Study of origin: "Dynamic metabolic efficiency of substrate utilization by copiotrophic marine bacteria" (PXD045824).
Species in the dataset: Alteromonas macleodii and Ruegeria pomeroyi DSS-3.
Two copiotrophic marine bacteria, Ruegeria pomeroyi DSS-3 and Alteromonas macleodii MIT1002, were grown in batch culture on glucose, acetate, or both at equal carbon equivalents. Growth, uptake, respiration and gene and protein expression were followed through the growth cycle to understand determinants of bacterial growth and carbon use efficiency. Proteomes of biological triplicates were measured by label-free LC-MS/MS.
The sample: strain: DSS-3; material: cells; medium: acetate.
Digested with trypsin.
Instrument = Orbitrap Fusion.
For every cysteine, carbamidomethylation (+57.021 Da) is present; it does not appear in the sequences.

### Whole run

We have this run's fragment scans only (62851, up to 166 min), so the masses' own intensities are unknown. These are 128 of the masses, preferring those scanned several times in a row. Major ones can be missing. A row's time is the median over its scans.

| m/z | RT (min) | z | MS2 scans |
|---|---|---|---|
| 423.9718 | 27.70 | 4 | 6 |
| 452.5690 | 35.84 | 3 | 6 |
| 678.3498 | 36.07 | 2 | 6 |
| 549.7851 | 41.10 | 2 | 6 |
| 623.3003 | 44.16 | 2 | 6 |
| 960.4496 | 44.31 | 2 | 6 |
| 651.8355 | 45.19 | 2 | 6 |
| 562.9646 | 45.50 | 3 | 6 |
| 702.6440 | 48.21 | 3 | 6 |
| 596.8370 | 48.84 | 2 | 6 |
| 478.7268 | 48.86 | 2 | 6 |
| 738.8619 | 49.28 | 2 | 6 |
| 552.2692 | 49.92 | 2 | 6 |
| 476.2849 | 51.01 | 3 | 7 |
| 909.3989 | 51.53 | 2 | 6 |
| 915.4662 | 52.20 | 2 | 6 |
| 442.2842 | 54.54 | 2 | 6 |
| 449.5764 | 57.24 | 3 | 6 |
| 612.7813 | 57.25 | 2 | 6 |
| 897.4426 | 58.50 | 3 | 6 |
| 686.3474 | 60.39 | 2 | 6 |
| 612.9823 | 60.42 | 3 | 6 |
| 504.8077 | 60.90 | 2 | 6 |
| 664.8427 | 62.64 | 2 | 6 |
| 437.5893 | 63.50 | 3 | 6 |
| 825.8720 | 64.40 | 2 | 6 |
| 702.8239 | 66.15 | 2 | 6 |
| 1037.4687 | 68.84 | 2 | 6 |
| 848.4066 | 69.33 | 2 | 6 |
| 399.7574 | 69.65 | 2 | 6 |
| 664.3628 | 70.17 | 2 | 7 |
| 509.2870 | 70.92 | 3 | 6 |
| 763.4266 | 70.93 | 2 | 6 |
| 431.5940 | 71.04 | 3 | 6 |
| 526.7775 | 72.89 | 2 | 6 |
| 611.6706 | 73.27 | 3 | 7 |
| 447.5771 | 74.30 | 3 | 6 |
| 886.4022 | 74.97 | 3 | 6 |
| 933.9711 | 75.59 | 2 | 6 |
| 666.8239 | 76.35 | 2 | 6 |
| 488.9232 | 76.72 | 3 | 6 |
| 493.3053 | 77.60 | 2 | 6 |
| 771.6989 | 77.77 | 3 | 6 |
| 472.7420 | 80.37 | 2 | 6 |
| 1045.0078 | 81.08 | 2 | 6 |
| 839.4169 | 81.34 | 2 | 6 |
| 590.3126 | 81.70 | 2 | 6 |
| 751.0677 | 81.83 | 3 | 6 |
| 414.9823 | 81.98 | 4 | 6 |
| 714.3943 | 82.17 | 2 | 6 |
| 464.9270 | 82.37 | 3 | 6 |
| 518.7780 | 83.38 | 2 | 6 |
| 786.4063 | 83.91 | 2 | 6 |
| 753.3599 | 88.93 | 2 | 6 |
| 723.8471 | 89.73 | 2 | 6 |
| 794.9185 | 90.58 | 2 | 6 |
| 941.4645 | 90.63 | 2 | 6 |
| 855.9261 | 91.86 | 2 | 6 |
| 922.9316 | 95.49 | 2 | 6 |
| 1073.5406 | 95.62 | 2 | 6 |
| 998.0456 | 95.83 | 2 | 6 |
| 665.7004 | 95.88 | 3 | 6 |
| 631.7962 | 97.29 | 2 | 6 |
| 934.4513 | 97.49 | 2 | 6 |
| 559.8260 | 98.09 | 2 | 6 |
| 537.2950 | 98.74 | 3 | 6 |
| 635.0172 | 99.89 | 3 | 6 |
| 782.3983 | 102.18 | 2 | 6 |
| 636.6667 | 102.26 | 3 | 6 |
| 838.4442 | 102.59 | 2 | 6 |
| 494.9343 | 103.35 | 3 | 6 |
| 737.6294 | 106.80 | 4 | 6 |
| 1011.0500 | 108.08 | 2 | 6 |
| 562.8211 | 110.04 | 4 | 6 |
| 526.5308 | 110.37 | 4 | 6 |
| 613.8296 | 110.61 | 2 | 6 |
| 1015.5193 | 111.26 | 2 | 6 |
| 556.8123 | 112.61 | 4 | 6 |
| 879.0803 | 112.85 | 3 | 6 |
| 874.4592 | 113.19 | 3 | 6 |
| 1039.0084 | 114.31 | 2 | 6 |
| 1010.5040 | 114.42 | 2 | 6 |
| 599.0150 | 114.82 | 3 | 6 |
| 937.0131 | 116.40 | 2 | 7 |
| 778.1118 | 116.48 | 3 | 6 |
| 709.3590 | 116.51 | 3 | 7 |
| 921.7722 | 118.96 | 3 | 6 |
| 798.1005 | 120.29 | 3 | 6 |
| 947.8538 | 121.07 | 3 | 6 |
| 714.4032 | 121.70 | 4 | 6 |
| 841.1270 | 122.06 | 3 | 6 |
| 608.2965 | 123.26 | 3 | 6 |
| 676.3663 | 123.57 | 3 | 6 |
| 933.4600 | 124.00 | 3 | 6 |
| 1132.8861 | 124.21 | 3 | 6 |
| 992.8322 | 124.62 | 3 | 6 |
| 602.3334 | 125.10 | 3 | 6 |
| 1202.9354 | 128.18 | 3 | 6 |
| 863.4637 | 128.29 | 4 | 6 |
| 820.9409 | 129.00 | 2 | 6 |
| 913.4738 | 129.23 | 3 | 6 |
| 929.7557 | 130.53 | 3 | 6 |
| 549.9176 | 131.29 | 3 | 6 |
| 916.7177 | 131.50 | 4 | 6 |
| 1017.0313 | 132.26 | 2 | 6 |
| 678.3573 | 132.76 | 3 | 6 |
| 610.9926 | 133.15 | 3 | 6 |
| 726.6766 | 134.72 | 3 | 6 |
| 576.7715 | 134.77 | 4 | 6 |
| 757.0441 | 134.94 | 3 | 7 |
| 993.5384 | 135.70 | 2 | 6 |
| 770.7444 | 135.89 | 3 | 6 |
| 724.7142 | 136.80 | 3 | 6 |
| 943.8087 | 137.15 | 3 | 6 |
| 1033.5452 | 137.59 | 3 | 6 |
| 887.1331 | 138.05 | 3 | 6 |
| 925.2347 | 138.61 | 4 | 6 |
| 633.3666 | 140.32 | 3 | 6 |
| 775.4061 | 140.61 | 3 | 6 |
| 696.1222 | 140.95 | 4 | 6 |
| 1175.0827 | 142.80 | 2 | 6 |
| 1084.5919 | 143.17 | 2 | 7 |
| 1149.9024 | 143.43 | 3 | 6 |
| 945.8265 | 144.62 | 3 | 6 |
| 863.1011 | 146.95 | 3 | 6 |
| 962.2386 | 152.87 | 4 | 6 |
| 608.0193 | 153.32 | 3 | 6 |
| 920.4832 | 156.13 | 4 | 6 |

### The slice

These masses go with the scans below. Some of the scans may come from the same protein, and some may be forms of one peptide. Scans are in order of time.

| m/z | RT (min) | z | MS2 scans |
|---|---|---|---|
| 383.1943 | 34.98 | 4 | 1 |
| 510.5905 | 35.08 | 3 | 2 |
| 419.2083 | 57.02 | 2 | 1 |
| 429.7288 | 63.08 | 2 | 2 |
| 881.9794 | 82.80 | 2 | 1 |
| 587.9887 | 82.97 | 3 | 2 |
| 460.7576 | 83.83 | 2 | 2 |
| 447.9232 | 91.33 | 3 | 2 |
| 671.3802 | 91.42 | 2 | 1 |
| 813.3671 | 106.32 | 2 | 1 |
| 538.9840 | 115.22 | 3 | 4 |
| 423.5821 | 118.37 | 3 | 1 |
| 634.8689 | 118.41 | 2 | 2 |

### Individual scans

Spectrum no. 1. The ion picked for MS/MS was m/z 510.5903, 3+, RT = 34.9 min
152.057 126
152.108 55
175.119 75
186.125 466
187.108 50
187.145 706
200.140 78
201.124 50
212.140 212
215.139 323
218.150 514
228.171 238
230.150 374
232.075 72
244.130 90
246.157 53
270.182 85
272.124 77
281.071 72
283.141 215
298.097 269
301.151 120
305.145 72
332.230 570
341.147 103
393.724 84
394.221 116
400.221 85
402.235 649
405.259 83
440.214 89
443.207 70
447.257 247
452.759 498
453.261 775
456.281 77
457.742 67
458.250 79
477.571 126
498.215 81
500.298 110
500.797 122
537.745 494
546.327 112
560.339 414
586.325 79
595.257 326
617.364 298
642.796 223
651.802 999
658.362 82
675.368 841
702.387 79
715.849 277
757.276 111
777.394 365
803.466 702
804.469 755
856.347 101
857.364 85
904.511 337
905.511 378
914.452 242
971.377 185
Peptide call: VKLDCHCAVDGKK
Posterior probability: 0.99
Other contenders: none
Protein: MaoC domain protein (SPO3152, Q5LNQ1)
Interpreted peaks: 651.802 y11 2+; 332.230 y3; 537.745 y9 2+; 777.394 y7; 595.257 y10 2+; 617.364 y6; 715.849 y12 2+; 447.257 y4; 914.452 y8; 228.171 b2; 642.796 y11-H2O 2+; 477.571 y12 3+; 301.151 internal DGK; 546.327 y5; 400.221 internal VDGK; 456.281 b4; 272.124 internal VDG

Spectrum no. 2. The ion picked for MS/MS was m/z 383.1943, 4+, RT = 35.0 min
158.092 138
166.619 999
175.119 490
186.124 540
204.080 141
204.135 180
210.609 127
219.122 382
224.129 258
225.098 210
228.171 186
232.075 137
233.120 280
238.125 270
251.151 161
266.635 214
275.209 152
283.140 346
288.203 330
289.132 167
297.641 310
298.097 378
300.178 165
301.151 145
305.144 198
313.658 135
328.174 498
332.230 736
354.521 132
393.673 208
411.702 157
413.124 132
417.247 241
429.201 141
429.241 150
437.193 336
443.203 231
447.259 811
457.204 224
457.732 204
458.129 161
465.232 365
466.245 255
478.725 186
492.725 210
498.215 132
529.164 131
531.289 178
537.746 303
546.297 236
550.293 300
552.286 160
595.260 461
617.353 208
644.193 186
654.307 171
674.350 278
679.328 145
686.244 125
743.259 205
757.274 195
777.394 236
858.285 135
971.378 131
Same neutral mass as scan 1, at another charge and at about the same time. Recurring here: scan 1's b2, y3, y4, y7, y9 2+ and y10 2+.
Peptide call: VKLDCHCAVDGKK
Posterior probability: 0.99
Other contenders: none
Protein: MaoC domain protein (SPO3152, Q5LNQ1)
Interpreted peaks: 166.619 y3 2+; 447.259 y4; 332.230 y3; 595.260 y10 2+; 537.746 y9 2+; 224.129 y4 2+; 777.394 y7; 457.204 b7 2+; 492.725 b8 2+; 457.732 y8 2+; 305.144 b7 3+; 228.171 b2; 300.178 y6-H2O 2+; 458.129 internal CHC; 275.209 y2; 429.241 y4-H2O; 301.151 internal DGK; 413.124 internal DCH; 529.164 internal CHCA

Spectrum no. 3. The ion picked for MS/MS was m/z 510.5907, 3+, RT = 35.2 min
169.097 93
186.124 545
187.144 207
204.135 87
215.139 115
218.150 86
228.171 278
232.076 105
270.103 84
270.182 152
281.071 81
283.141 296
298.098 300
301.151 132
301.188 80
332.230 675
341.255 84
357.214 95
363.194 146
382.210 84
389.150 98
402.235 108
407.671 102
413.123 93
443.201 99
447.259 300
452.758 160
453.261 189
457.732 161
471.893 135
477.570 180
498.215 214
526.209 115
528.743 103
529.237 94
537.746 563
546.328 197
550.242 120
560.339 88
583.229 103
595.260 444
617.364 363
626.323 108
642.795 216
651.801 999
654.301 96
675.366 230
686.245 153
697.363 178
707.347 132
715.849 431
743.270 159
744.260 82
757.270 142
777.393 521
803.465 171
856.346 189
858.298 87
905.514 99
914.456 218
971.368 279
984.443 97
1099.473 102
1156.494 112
Same precursor as scan 1 and at about the same time. Recurring here: that scan's y6, y7, y8, y9 2+, y10 2+, y11 2+, y12 2+ and y12 3+.
Peptide call: VKLDCHCAVDGKK
Posterior probability: 0.99
Other contenders: none
Protein: MaoC domain protein (SPO3152, Q5LNQ1)
Interpreted peaks: 651.801 y11 2+; 332.230 y3; 537.746 y9 2+; 186.124 internal GK; 777.393 y7; 595.260 y10 2+; 715.849 y12 2+; 617.364 y6; 298.098 internal CH; 447.259 y4; 228.171 b2; 914.456 y8; 642.795 y11-H2O 2+; 546.328 y5; 477.570 y12 3+; 457.732 y8 2+; 301.151 internal DGK; 526.209 internal LDCH; 232.076 internal CA; 528.743 y9-H2O 2+; 389.150 internal LDC; 984.443 b8; 357.214 internal KLD; 529.237 y9-NH3 2+; 413.123 internal DCH; 341.255 b3; 270.103 internal CH-CO

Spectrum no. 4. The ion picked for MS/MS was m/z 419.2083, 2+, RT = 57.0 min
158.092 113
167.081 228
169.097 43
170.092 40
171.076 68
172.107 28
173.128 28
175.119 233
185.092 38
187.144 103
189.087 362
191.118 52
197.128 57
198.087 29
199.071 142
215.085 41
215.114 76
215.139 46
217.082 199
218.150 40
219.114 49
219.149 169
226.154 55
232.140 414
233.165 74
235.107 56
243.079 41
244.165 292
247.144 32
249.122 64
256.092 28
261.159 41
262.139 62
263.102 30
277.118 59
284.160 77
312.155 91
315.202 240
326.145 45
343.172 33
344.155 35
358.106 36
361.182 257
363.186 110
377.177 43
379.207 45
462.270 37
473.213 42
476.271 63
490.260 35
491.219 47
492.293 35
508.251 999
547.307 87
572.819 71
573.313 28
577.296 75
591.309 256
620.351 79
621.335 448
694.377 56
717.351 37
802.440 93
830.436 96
Peptide call: DTIFEGR
Posterior probability: 0.99
Other contenders: none
Protein: MaoC domain protein (SPO3152, Q5LNQ1)
Interpreted peaks: 508.251 y4; 621.335 y5; 232.140 y2; 189.087 a2; 361.182 y3; 175.119 y1; 217.082 b2; 199.071 b2-H2O; 158.092 y1-NH3; 187.144 internal TI-CO; 312.155 b3-H2O; 215.114 y2-NH3; 233.165 internal IF-CO; 249.122 internal FE-CO; 277.118 internal FE; 197.128 internal TI-H2O; 215.139 internal TI; 261.159 internal IF; 344.155 y3-NH3; 343.172 y3-H2O
Probable second peptide in the scan: AAFAITDK, charge 2, m/z 418.73; its peaks: 262.139 y2; 363.186 y3; 476.271 y4; 547.307 y5; 694.377 y6

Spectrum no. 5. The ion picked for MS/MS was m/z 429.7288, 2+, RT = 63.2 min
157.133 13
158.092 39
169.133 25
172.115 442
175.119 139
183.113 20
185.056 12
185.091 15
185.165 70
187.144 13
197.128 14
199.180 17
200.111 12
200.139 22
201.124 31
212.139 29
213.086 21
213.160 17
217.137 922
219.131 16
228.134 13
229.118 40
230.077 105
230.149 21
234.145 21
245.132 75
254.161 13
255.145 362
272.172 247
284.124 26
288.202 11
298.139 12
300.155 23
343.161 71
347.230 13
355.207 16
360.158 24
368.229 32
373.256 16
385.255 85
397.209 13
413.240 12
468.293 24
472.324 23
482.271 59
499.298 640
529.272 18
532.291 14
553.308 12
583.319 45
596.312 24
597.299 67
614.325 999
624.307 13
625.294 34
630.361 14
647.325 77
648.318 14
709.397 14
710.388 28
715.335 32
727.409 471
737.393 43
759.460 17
Peptide call: MLDNLPR
Posterior probability: 0.99
Other contenders: none
Protein: MaoC domain protein (SPO3152, Q5LNQ1)
Interpreted peaks: 614.325 y5; 217.137 a2; 499.298 y4; 727.409 y6; 255.145 y2-NH3; 272.172 y2; 175.119 y1; 230.077 internal DN; 385.255 y3; 245.132 b2; 343.161 internal LDN; 597.299 y5-NH3; 482.271 y4-NH3; 229.118 internal LD; 158.092 y1-NH3; 368.229 y3-NH3; 201.124 internal LD-CO; 710.388 y6-NH3; 360.158 b3; 596.312 y5-H2O; 200.139 internal NL-CO; 355.207 y6-H2O 2+; 709.397 y6-H2O; 254.161 y2-H2O; 228.134 internal NL
Probable second peptide in the scan: PDAILLSK, charge 2, m/z 428.76; its peaks: 213.086 b2; 234.145 y2; 284.124 b3; 347.230 y3; 397.209 b4; 759.460 y7

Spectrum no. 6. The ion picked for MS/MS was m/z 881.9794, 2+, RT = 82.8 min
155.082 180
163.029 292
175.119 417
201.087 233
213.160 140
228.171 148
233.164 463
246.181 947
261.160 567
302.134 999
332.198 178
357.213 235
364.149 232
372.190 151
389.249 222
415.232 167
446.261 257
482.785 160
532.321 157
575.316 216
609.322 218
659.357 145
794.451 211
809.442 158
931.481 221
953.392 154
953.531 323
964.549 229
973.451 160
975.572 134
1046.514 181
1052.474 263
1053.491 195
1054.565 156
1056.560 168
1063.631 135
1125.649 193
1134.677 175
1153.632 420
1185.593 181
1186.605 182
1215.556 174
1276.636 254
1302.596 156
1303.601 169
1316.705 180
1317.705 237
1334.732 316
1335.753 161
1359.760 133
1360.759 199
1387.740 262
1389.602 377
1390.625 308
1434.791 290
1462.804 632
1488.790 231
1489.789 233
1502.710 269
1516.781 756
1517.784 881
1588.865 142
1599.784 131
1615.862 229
Peptide call: FLAPVRPGDTVYAEVK picked at isotope +1
Posterior probability: 0.99
Other contenders: none
Protein: MaoC domain protein (SPO3152, Q5LNQ1)
Interpreted peaks: 246.181 y2; 1517.784 b14 iso1; 1516.781 b14; 261.160 b2; 233.164 a2; 1153.632 b11; 953.531 b9; 1387.740 b13; 446.261 y4; 1317.705 b12 iso1; 357.213 y3-H2O; 1489.789 a14 iso1; 364.149 internal YAE; 1488.790 a14; 1615.862 b15; 609.322 y5; 1125.649 a11; 1316.705 b12; 332.198 b3; 809.442 y7; 1054.565 b10; 228.171 y2-H2O

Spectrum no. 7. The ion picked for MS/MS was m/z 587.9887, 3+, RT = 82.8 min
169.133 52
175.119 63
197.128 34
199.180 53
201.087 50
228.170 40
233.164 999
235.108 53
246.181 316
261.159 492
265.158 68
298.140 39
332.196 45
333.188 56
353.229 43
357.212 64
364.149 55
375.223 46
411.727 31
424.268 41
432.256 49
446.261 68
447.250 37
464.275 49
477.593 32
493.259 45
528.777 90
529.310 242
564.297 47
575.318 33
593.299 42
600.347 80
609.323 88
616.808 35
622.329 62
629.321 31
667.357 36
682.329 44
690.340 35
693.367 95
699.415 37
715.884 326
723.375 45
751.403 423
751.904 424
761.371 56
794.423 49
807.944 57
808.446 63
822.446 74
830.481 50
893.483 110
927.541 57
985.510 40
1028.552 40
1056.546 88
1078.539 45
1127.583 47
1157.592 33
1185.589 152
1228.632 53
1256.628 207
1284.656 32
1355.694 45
Peptide call: FLAPVRPGDTVYAEVK
Posterior probability: 0.99
Other contenders: none
Protein: MaoC domain protein (SPO3152, Q5LNQ1)
Interpreted peaks: 233.164 a2; 261.159 b2; 751.904 y14 2+ iso1; 751.403 y14 2+; 715.884 y13 2+; 246.181 y2; 609.323 y5; 446.261 y4; 357.212 y3-H2O; 808.446 y15 2+ iso1; 622.329 internal PVRPGD; 807.944 y15 2+; 364.149 internal YAE; 235.108 internal YA; 169.133 internal PV-CO; 201.087 internal AE; 375.223 y3; 332.196 b3; 1078.539 y10; 353.229 internal PVR; 424.268 internal APVR; 228.170 y2-H2O; 667.357 y12 2+; 197.128 internal PV; 477.593 y13 3+
Probable second peptide in the scan: GTPLLCHKDAPEAMMVAPVTGR, charge 4, m/z 588.55; its peaks: 175.119 y1; 333.188 y3; 432.256 y4; 529.310 y5; 600.347 y6; 699.415 y7

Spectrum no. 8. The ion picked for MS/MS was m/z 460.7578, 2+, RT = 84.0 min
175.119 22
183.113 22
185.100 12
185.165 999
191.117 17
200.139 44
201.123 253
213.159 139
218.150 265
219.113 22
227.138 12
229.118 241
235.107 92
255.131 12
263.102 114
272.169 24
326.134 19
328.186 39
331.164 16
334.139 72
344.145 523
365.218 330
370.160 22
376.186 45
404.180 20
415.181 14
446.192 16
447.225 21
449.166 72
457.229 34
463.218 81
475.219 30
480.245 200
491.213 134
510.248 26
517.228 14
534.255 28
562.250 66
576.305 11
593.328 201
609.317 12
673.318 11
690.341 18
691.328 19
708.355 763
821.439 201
Peptide call: VIDIDFAK
Posterior probability: 0.99
Other contenders: none
Protein: MaoC domain protein (SPO3152, Q5LNQ1)
Interpreted peaks: 185.165 a2; 708.355 y6; 344.145 internal DID; 365.218 y3; 218.150 y2; 201.123 y2-NH3; 229.118 internal ID; 593.328 y5; 821.439 y7; 480.245 y4; 213.159 b2; 491.213 internal DIDF; 263.102 internal DF; 235.107 internal DF-CO; 463.218 y4-NH3; 334.139 internal DFA; 376.186 internal IDF; 200.139 y2-H2O; 328.186 b3; 457.229 internal IDID; 219.113 internal FA; 447.225 internal IDFA; 691.328 y6-NH3; 690.341 y6-H2O; 191.117 internal FA-CO; 576.305 y5-NH3

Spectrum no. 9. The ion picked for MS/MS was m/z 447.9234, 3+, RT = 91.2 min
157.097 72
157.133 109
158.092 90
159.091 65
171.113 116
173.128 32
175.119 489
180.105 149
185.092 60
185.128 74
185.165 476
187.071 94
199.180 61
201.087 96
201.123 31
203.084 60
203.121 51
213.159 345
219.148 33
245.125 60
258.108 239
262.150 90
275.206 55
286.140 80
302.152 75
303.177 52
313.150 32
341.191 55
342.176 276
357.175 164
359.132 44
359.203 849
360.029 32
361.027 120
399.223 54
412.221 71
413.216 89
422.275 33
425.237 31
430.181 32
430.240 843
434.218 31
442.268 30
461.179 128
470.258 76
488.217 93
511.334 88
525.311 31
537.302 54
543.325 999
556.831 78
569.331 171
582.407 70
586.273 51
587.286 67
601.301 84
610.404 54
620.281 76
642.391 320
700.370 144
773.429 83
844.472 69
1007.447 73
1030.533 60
Peptide call: VLVGEAMVLAPSR
Posterior probability: 0.99
Other contenders: none
Protein: MaoC domain protein (SPO3152, Q5LNQ1)
Interpreted peaks: 543.325 y5; 359.203 y3; 430.240 y4; 175.119 y1; 185.165 a2; 213.159 b2; 642.391 y6; 342.176 y3-NH3; 258.108 internal GEA; 569.331 b6; 357.175 internal VGEA; 180.105 y3 2+; 700.370 b7; 157.133 internal LA-CO; 201.087 internal EA; 187.071 internal GE; 262.150 y2; 158.092 y1-NH3; 413.216 y4-NH3; 773.429 y7; 286.140 internal VGE; 302.152 internal AMV; 185.128 internal LA; 157.097 internal VG; 844.472 y8; 245.125 y2-NH3; 185.092 internal PS; 1030.533 y10; 203.084 internal AM; 341.191 y3-H2O; 399.223 internal LVGE; 525.311 y5-H2O

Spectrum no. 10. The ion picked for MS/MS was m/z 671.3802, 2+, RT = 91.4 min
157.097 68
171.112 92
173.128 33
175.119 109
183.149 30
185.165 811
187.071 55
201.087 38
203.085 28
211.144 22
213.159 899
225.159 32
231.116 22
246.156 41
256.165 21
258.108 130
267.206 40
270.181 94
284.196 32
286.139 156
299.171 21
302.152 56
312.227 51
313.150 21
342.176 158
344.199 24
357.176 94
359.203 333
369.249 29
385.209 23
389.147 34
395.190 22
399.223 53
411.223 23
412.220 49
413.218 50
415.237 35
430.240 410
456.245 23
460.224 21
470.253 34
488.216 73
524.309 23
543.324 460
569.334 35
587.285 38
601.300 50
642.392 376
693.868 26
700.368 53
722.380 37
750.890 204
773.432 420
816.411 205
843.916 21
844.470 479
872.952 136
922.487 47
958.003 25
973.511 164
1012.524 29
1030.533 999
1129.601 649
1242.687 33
The same neutral mass as scan 9, in a different charge state and at about the same time. Recurring here: scan 9's y1, y3, y4, y5, y6, y7, y8 and y10.
Peptide call: VLVGEAMVLAPSR
Posterior probability: 0.99
Other contenders: none
Protein: MaoC domain protein (SPO3152, Q5LNQ1)
Interpreted peaks: 1030.533 y10; 213.159 b2; 185.165 a2; 1129.601 y11; 844.470 y8; 543.324 y5; 773.432 y7; 430.240 y4; 642.392 y6; 359.203 y3; 973.511 y9; 342.176 y3-NH3; 286.139 internal VGE; 258.108 internal GEA; 175.119 y1; 357.176 internal VGEA; 270.181 internal LVG; 157.097 internal VG; 302.152 internal AMV; 187.071 internal GE; 399.223 internal LVGE; 700.368 b7; 312.227 b3; 413.218 y4-NH3; 201.087 internal EA; 415.237 internal AMVL; 569.334 b6; 389.147 internal GEAM; 1242.687 y12; 284.196 internal VLA; 1012.524 y10-H2O; 369.249 b4; 203.085 internal AM; 344.199 internal MVL; 231.116 internal MV

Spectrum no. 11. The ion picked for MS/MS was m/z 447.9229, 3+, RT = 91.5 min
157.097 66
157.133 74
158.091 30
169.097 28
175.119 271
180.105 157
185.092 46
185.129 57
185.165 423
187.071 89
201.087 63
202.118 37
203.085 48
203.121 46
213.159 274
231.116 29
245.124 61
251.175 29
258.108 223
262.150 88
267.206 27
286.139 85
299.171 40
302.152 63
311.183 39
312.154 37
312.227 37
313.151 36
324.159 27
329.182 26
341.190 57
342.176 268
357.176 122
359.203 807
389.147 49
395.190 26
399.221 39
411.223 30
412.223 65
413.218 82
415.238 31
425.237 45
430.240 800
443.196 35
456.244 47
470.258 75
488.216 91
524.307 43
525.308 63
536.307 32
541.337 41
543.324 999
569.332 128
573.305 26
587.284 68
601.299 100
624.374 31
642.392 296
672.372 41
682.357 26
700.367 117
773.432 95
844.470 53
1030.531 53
The same neutral mass as scan 10, at another charge and at about the same time. Recurring here: that scan's y1, y3, y4, y5, y6, y7, y8 and y10.
Peptide call: VLVGEAMVLAPSR
Posterior probability: 0.99
Other contenders: none
Protein: MaoC domain protein (SPO3152, Q5LNQ1)
Interpreted peaks: 543.324 y5; 359.203 y3; 430.240 y4; 185.165 a2; 642.392 y6; 213.159 b2; 175.119 y1; 342.176 y3-NH3; 258.108 internal GEA; 180.105 y3 2+; 569.332 b6; 357.176 internal VGEA; 700.367 b7; 773.432 y7; 187.071 internal GE; 262.150 y2; 286.139 internal VGE; 413.218 y4-NH3; 157.133 internal LA-CO; 157.097 internal VG; 525.308 y5-H2O; 302.152 internal AMV; 201.087 internal EA; 245.124 y2-NH3; 185.129 internal LA; 341.190 y3-H2O; 1030.531 y10; 844.470 y8; 389.147 internal GEAM; 203.085 internal AM; 185.092 internal PS; 203.121 internal MV-CO; 672.372 a7; 541.337 a6; 399.221 internal LVGE; 312.227 b3; 415.238 internal AMVL; 158.091 y1-NH3; 231.116 internal MV; 169.097 internal AP; 682.357 b7-H2O

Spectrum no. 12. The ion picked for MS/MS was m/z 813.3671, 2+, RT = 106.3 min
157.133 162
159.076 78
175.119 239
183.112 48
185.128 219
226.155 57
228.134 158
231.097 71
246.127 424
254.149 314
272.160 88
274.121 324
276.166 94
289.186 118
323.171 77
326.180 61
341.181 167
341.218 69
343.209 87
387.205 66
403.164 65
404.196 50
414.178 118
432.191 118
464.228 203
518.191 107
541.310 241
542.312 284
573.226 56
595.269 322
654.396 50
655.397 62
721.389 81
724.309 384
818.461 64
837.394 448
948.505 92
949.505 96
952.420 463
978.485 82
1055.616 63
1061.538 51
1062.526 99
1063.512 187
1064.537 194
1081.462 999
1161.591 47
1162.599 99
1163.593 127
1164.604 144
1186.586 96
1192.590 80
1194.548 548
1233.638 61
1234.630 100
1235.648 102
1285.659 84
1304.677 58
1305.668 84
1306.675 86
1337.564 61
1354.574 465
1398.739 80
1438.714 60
Peptide call: GTICIEDIEMGMTR
Posterior probability: 0.99
Other contenders: none
Protein: MaoC domain protein (SPO3152, Q5LNQ1)
Interpreted peaks: 1081.462 y9; 1194.548 y10; 1354.574 y11; 952.420 y8; 837.394 y7; 246.127 internal IC-CO; 724.309 y6; 274.121 internal IC; 595.269 y5; 254.149 b3-H2O; 175.119 y1; 464.228 y4; 432.191 b4; 414.178 b4-H2O; 518.191 internal CIED; 276.166 y2; 272.160 b3; 159.076 b2; 387.205 internal ICI; 403.164 internal CIE; 404.196 a4

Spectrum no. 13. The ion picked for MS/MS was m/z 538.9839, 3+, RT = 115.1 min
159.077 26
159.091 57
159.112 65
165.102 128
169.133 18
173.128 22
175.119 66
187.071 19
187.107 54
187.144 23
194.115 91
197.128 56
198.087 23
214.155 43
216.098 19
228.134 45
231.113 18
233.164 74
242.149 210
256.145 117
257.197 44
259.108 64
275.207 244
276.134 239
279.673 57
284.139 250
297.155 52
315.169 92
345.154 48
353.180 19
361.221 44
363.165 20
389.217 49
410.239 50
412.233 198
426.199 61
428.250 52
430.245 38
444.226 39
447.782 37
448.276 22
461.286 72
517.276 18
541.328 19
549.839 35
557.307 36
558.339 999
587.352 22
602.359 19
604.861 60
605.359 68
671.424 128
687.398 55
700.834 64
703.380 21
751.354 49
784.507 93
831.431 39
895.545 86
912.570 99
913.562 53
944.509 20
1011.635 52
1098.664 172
Peptide call: AGLFQSVQLIPWKK
Posterior probability: 0.99
Other contenders: none
Protein: YCII-related domain protein (SPO3856, Q5LLR5)
Interpreted peaks: 558.339 y4; 284.139 internal PW; 275.207 y2; 276.134 internal FQ; 242.149 b3; 412.233 internal PWK; 1098.664 y9; 671.424 y5; 256.145 internal PW-CO; 912.570 y7; 784.507 y6; 315.169 internal QSV; 895.545 y7-NH3; 461.286 y3; 605.359 y10-NH3 2+; 159.112 internal SV-CO; 604.861 y10-H2O 2+; 279.673 y4 2+; 159.091 immonium W; 687.398 y11 2+; 187.107 internal SV; 1011.635 y8; 297.155 internal QSV-H2O; 428.250 internal SVQL; 389.217 b4; 345.154 internal FQS-H2O; 228.134 internal VQ; 257.197 y2-H2O; 361.221 a4; 214.155 a3; 831.431 b8; 549.839 y9 2+; 198.087 internal QS-H2O; 448.276 y7-NH3 2+; 703.380 b7; 363.165 internal FQS; 944.509 b9; 216.098 internal QS; 541.328 y9-NH3 2+; 517.276 b5

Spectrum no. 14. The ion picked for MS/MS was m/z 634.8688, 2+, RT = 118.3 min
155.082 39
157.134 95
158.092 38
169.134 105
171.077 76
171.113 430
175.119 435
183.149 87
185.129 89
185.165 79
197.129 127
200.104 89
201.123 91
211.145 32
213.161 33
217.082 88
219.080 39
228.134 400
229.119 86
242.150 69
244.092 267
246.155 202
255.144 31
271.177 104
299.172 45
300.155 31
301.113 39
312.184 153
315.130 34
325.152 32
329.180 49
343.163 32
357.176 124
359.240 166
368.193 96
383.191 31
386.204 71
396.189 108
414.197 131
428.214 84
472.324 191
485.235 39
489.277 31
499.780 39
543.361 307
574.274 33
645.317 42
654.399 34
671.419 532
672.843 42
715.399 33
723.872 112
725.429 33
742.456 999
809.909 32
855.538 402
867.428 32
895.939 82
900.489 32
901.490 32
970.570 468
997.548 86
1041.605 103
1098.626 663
Peptide call: GIGADLAQALLAR
Posterior probability: 0.99
Other contenders: none
Protein: Oxidoreductase, short chain dehydrogenase/reductase family (SPO1445, Q5LTG9)
Interpreted peaks: 742.456 y7; 1098.626 y11; 671.419 y6; 970.570 y9; 175.119 y1; 171.113 b2; 855.538 y8; 228.134 b3; 543.361 y5; 244.092 internal GAD; 246.155 y2; 472.324 y4; 359.240 y3; 414.197 b5; 357.176 internal IGAD; 396.189 b5-H2O; 271.177 a4; 1041.605 y10; 157.134 internal LA-CO; 201.123 internal DL-CO; 185.129 internal LA; 200.104 internal AQ; 229.119 internal DL; 428.214 internal DLAQ; 386.204 a5; 242.150 internal IGA; 299.172 b4; 158.092 y1-NH3; 654.399 y6-NH3; 725.429 y7-NH3; 300.155 internal ADL

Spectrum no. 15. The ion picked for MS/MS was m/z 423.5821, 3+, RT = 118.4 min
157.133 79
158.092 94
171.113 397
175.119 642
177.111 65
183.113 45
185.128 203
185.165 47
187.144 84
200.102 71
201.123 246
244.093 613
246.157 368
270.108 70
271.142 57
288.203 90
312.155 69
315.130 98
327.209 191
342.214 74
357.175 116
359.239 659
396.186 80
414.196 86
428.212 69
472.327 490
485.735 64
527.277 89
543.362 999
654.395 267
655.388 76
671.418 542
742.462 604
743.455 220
Same neutral mass as scan 14, in a different charge state and at about the same time. The peaks in common include that scan's b5, y1, y2, y3, y4, y5, y6 and y7.
Peptide call: GIGADLAQALLAR
Posterior probability: 0.99
Other contenders: none
Protein: Oxidoreductase, short chain dehydrogenase/reductase family (SPO1445, Q5LTG9)
Interpreted peaks: 543.362 y5; 359.239 y3; 175.119 y1; 244.093 internal GAD; 742.462 y7; 671.418 y6; 472.327 y4; 171.113 b2; 246.157 y2; 654.395 y6-NH3; 185.128 internal LA; 357.175 internal IGAD; 158.092 y1-NH3; 527.277 b6; 414.196 b5; 396.186 b5-H2O; 157.133 internal LA-CO; 342.214 y3-NH3; 200.102 internal AQ; 428.212 internal DLAQ; 271.142 internal AQA

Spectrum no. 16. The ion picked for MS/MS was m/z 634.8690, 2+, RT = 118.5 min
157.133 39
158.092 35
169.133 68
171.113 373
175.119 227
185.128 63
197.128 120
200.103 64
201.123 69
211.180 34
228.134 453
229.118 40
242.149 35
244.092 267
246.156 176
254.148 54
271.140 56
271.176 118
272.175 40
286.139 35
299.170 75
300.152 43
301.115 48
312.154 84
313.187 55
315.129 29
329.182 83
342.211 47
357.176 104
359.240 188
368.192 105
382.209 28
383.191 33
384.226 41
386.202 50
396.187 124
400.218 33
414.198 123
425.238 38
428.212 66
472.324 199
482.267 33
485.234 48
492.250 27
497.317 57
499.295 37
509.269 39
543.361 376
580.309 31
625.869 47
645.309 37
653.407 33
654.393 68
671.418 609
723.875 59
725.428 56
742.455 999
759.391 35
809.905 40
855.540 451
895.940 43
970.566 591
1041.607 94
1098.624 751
The same precursor as scan 14 and at about the same time. Recurring here: scan 14's y4, y5, y6, y7, y8, y9, y10 and y11.
Peptide call: GIGADLAQALLAR
Posterior probability: 0.99
Other contenders: none
Protein: Oxidoreductase, short chain dehydrogenase/reductase family (SPO1445, Q5LTG9)
Interpreted peaks: 742.455 y7; 1098.624 y11; 671.418 y6; 970.566 y9; 228.134 b3; 855.540 y8; 543.361 y5; 171.113 b2; 244.092 internal GAD; 175.119 y1; 472.324 y4; 359.240 y3; 246.156 y2; 396.187 b5-H2O; 414.198 b5; 271.176 a4; 357.176 internal IGAD; 1041.607 y10; 299.170 b4; 201.123 internal DL-CO; 654.393 y6-NH3; 428.212 internal DLAQ; 200.103 internal AQ; 185.128 internal LA; 725.428 y7-NH3; 271.140 internal AQA; 313.187 internal LAQ; 386.202 a5; 625.869 precursor-H2O 2+; 342.211 y3-NH3; 384.226 internal LAQA; 229.118 internal DL; 509.269 b6-H2O; 157.133 internal LA-CO; 158.092 y1-NH3; 242.149 internal IGA; 580.309 b7-H2O

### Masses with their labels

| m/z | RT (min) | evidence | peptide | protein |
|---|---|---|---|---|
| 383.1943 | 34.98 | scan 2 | VKLDCHCAVDGKK | MaoC domain protein (Q5LNQ1) |
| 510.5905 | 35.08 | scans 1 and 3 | VKLDCHCAVDGKK | MaoC domain protein (Q5LNQ1) |
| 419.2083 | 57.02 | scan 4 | DTIFEGR | MaoC domain protein (Q5LNQ1) |
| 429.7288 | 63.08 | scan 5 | MLDNLPR | MaoC domain protein (Q5LNQ1) |
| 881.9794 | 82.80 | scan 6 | FLAPVRPGDTVYAEVK picked at isotope +1 | MaoC domain protein (Q5LNQ1) |
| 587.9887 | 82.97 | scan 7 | FLAPVRPGDTVYAEVK | MaoC domain protein (Q5LNQ1) |
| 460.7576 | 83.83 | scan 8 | VIDIDFAK | MaoC domain protein (Q5LNQ1) |
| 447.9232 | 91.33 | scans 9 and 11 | VLVGEAMVLAPSR | MaoC domain protein (Q5LNQ1) |
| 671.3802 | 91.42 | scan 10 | VLVGEAMVLAPSR | MaoC domain protein (Q5LNQ1) |
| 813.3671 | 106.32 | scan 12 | GTICIEDIEMGMTR | MaoC domain protein (Q5LNQ1) |
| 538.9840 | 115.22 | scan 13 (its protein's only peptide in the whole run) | AGLFQSVQLIPWKK | YCII-related domain protein (Q5LLR5) (rests on one peptide) |
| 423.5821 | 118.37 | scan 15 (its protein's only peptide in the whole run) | GIGADLAQALLAR | Oxidoreductase, short chain dehydrogenase/reductase family (Q5LTG9) (rests on one peptide) |
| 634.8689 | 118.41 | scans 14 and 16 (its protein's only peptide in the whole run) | GIGADLAQALLAR | Oxidoreductase, short chain dehydrogenase/reductase family (Q5LTG9) (rests on one peptide) |

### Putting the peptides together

- Scans 1, 2, 3, 4, 5, 6, 7, 8, 9, 10, 11 and 12: 7 peptides of MaoC domain protein (SPO3152, Q5LNQ1). These scans cover residues 18-38, 71-77, 110-133 and 136-161 of its 164 residues.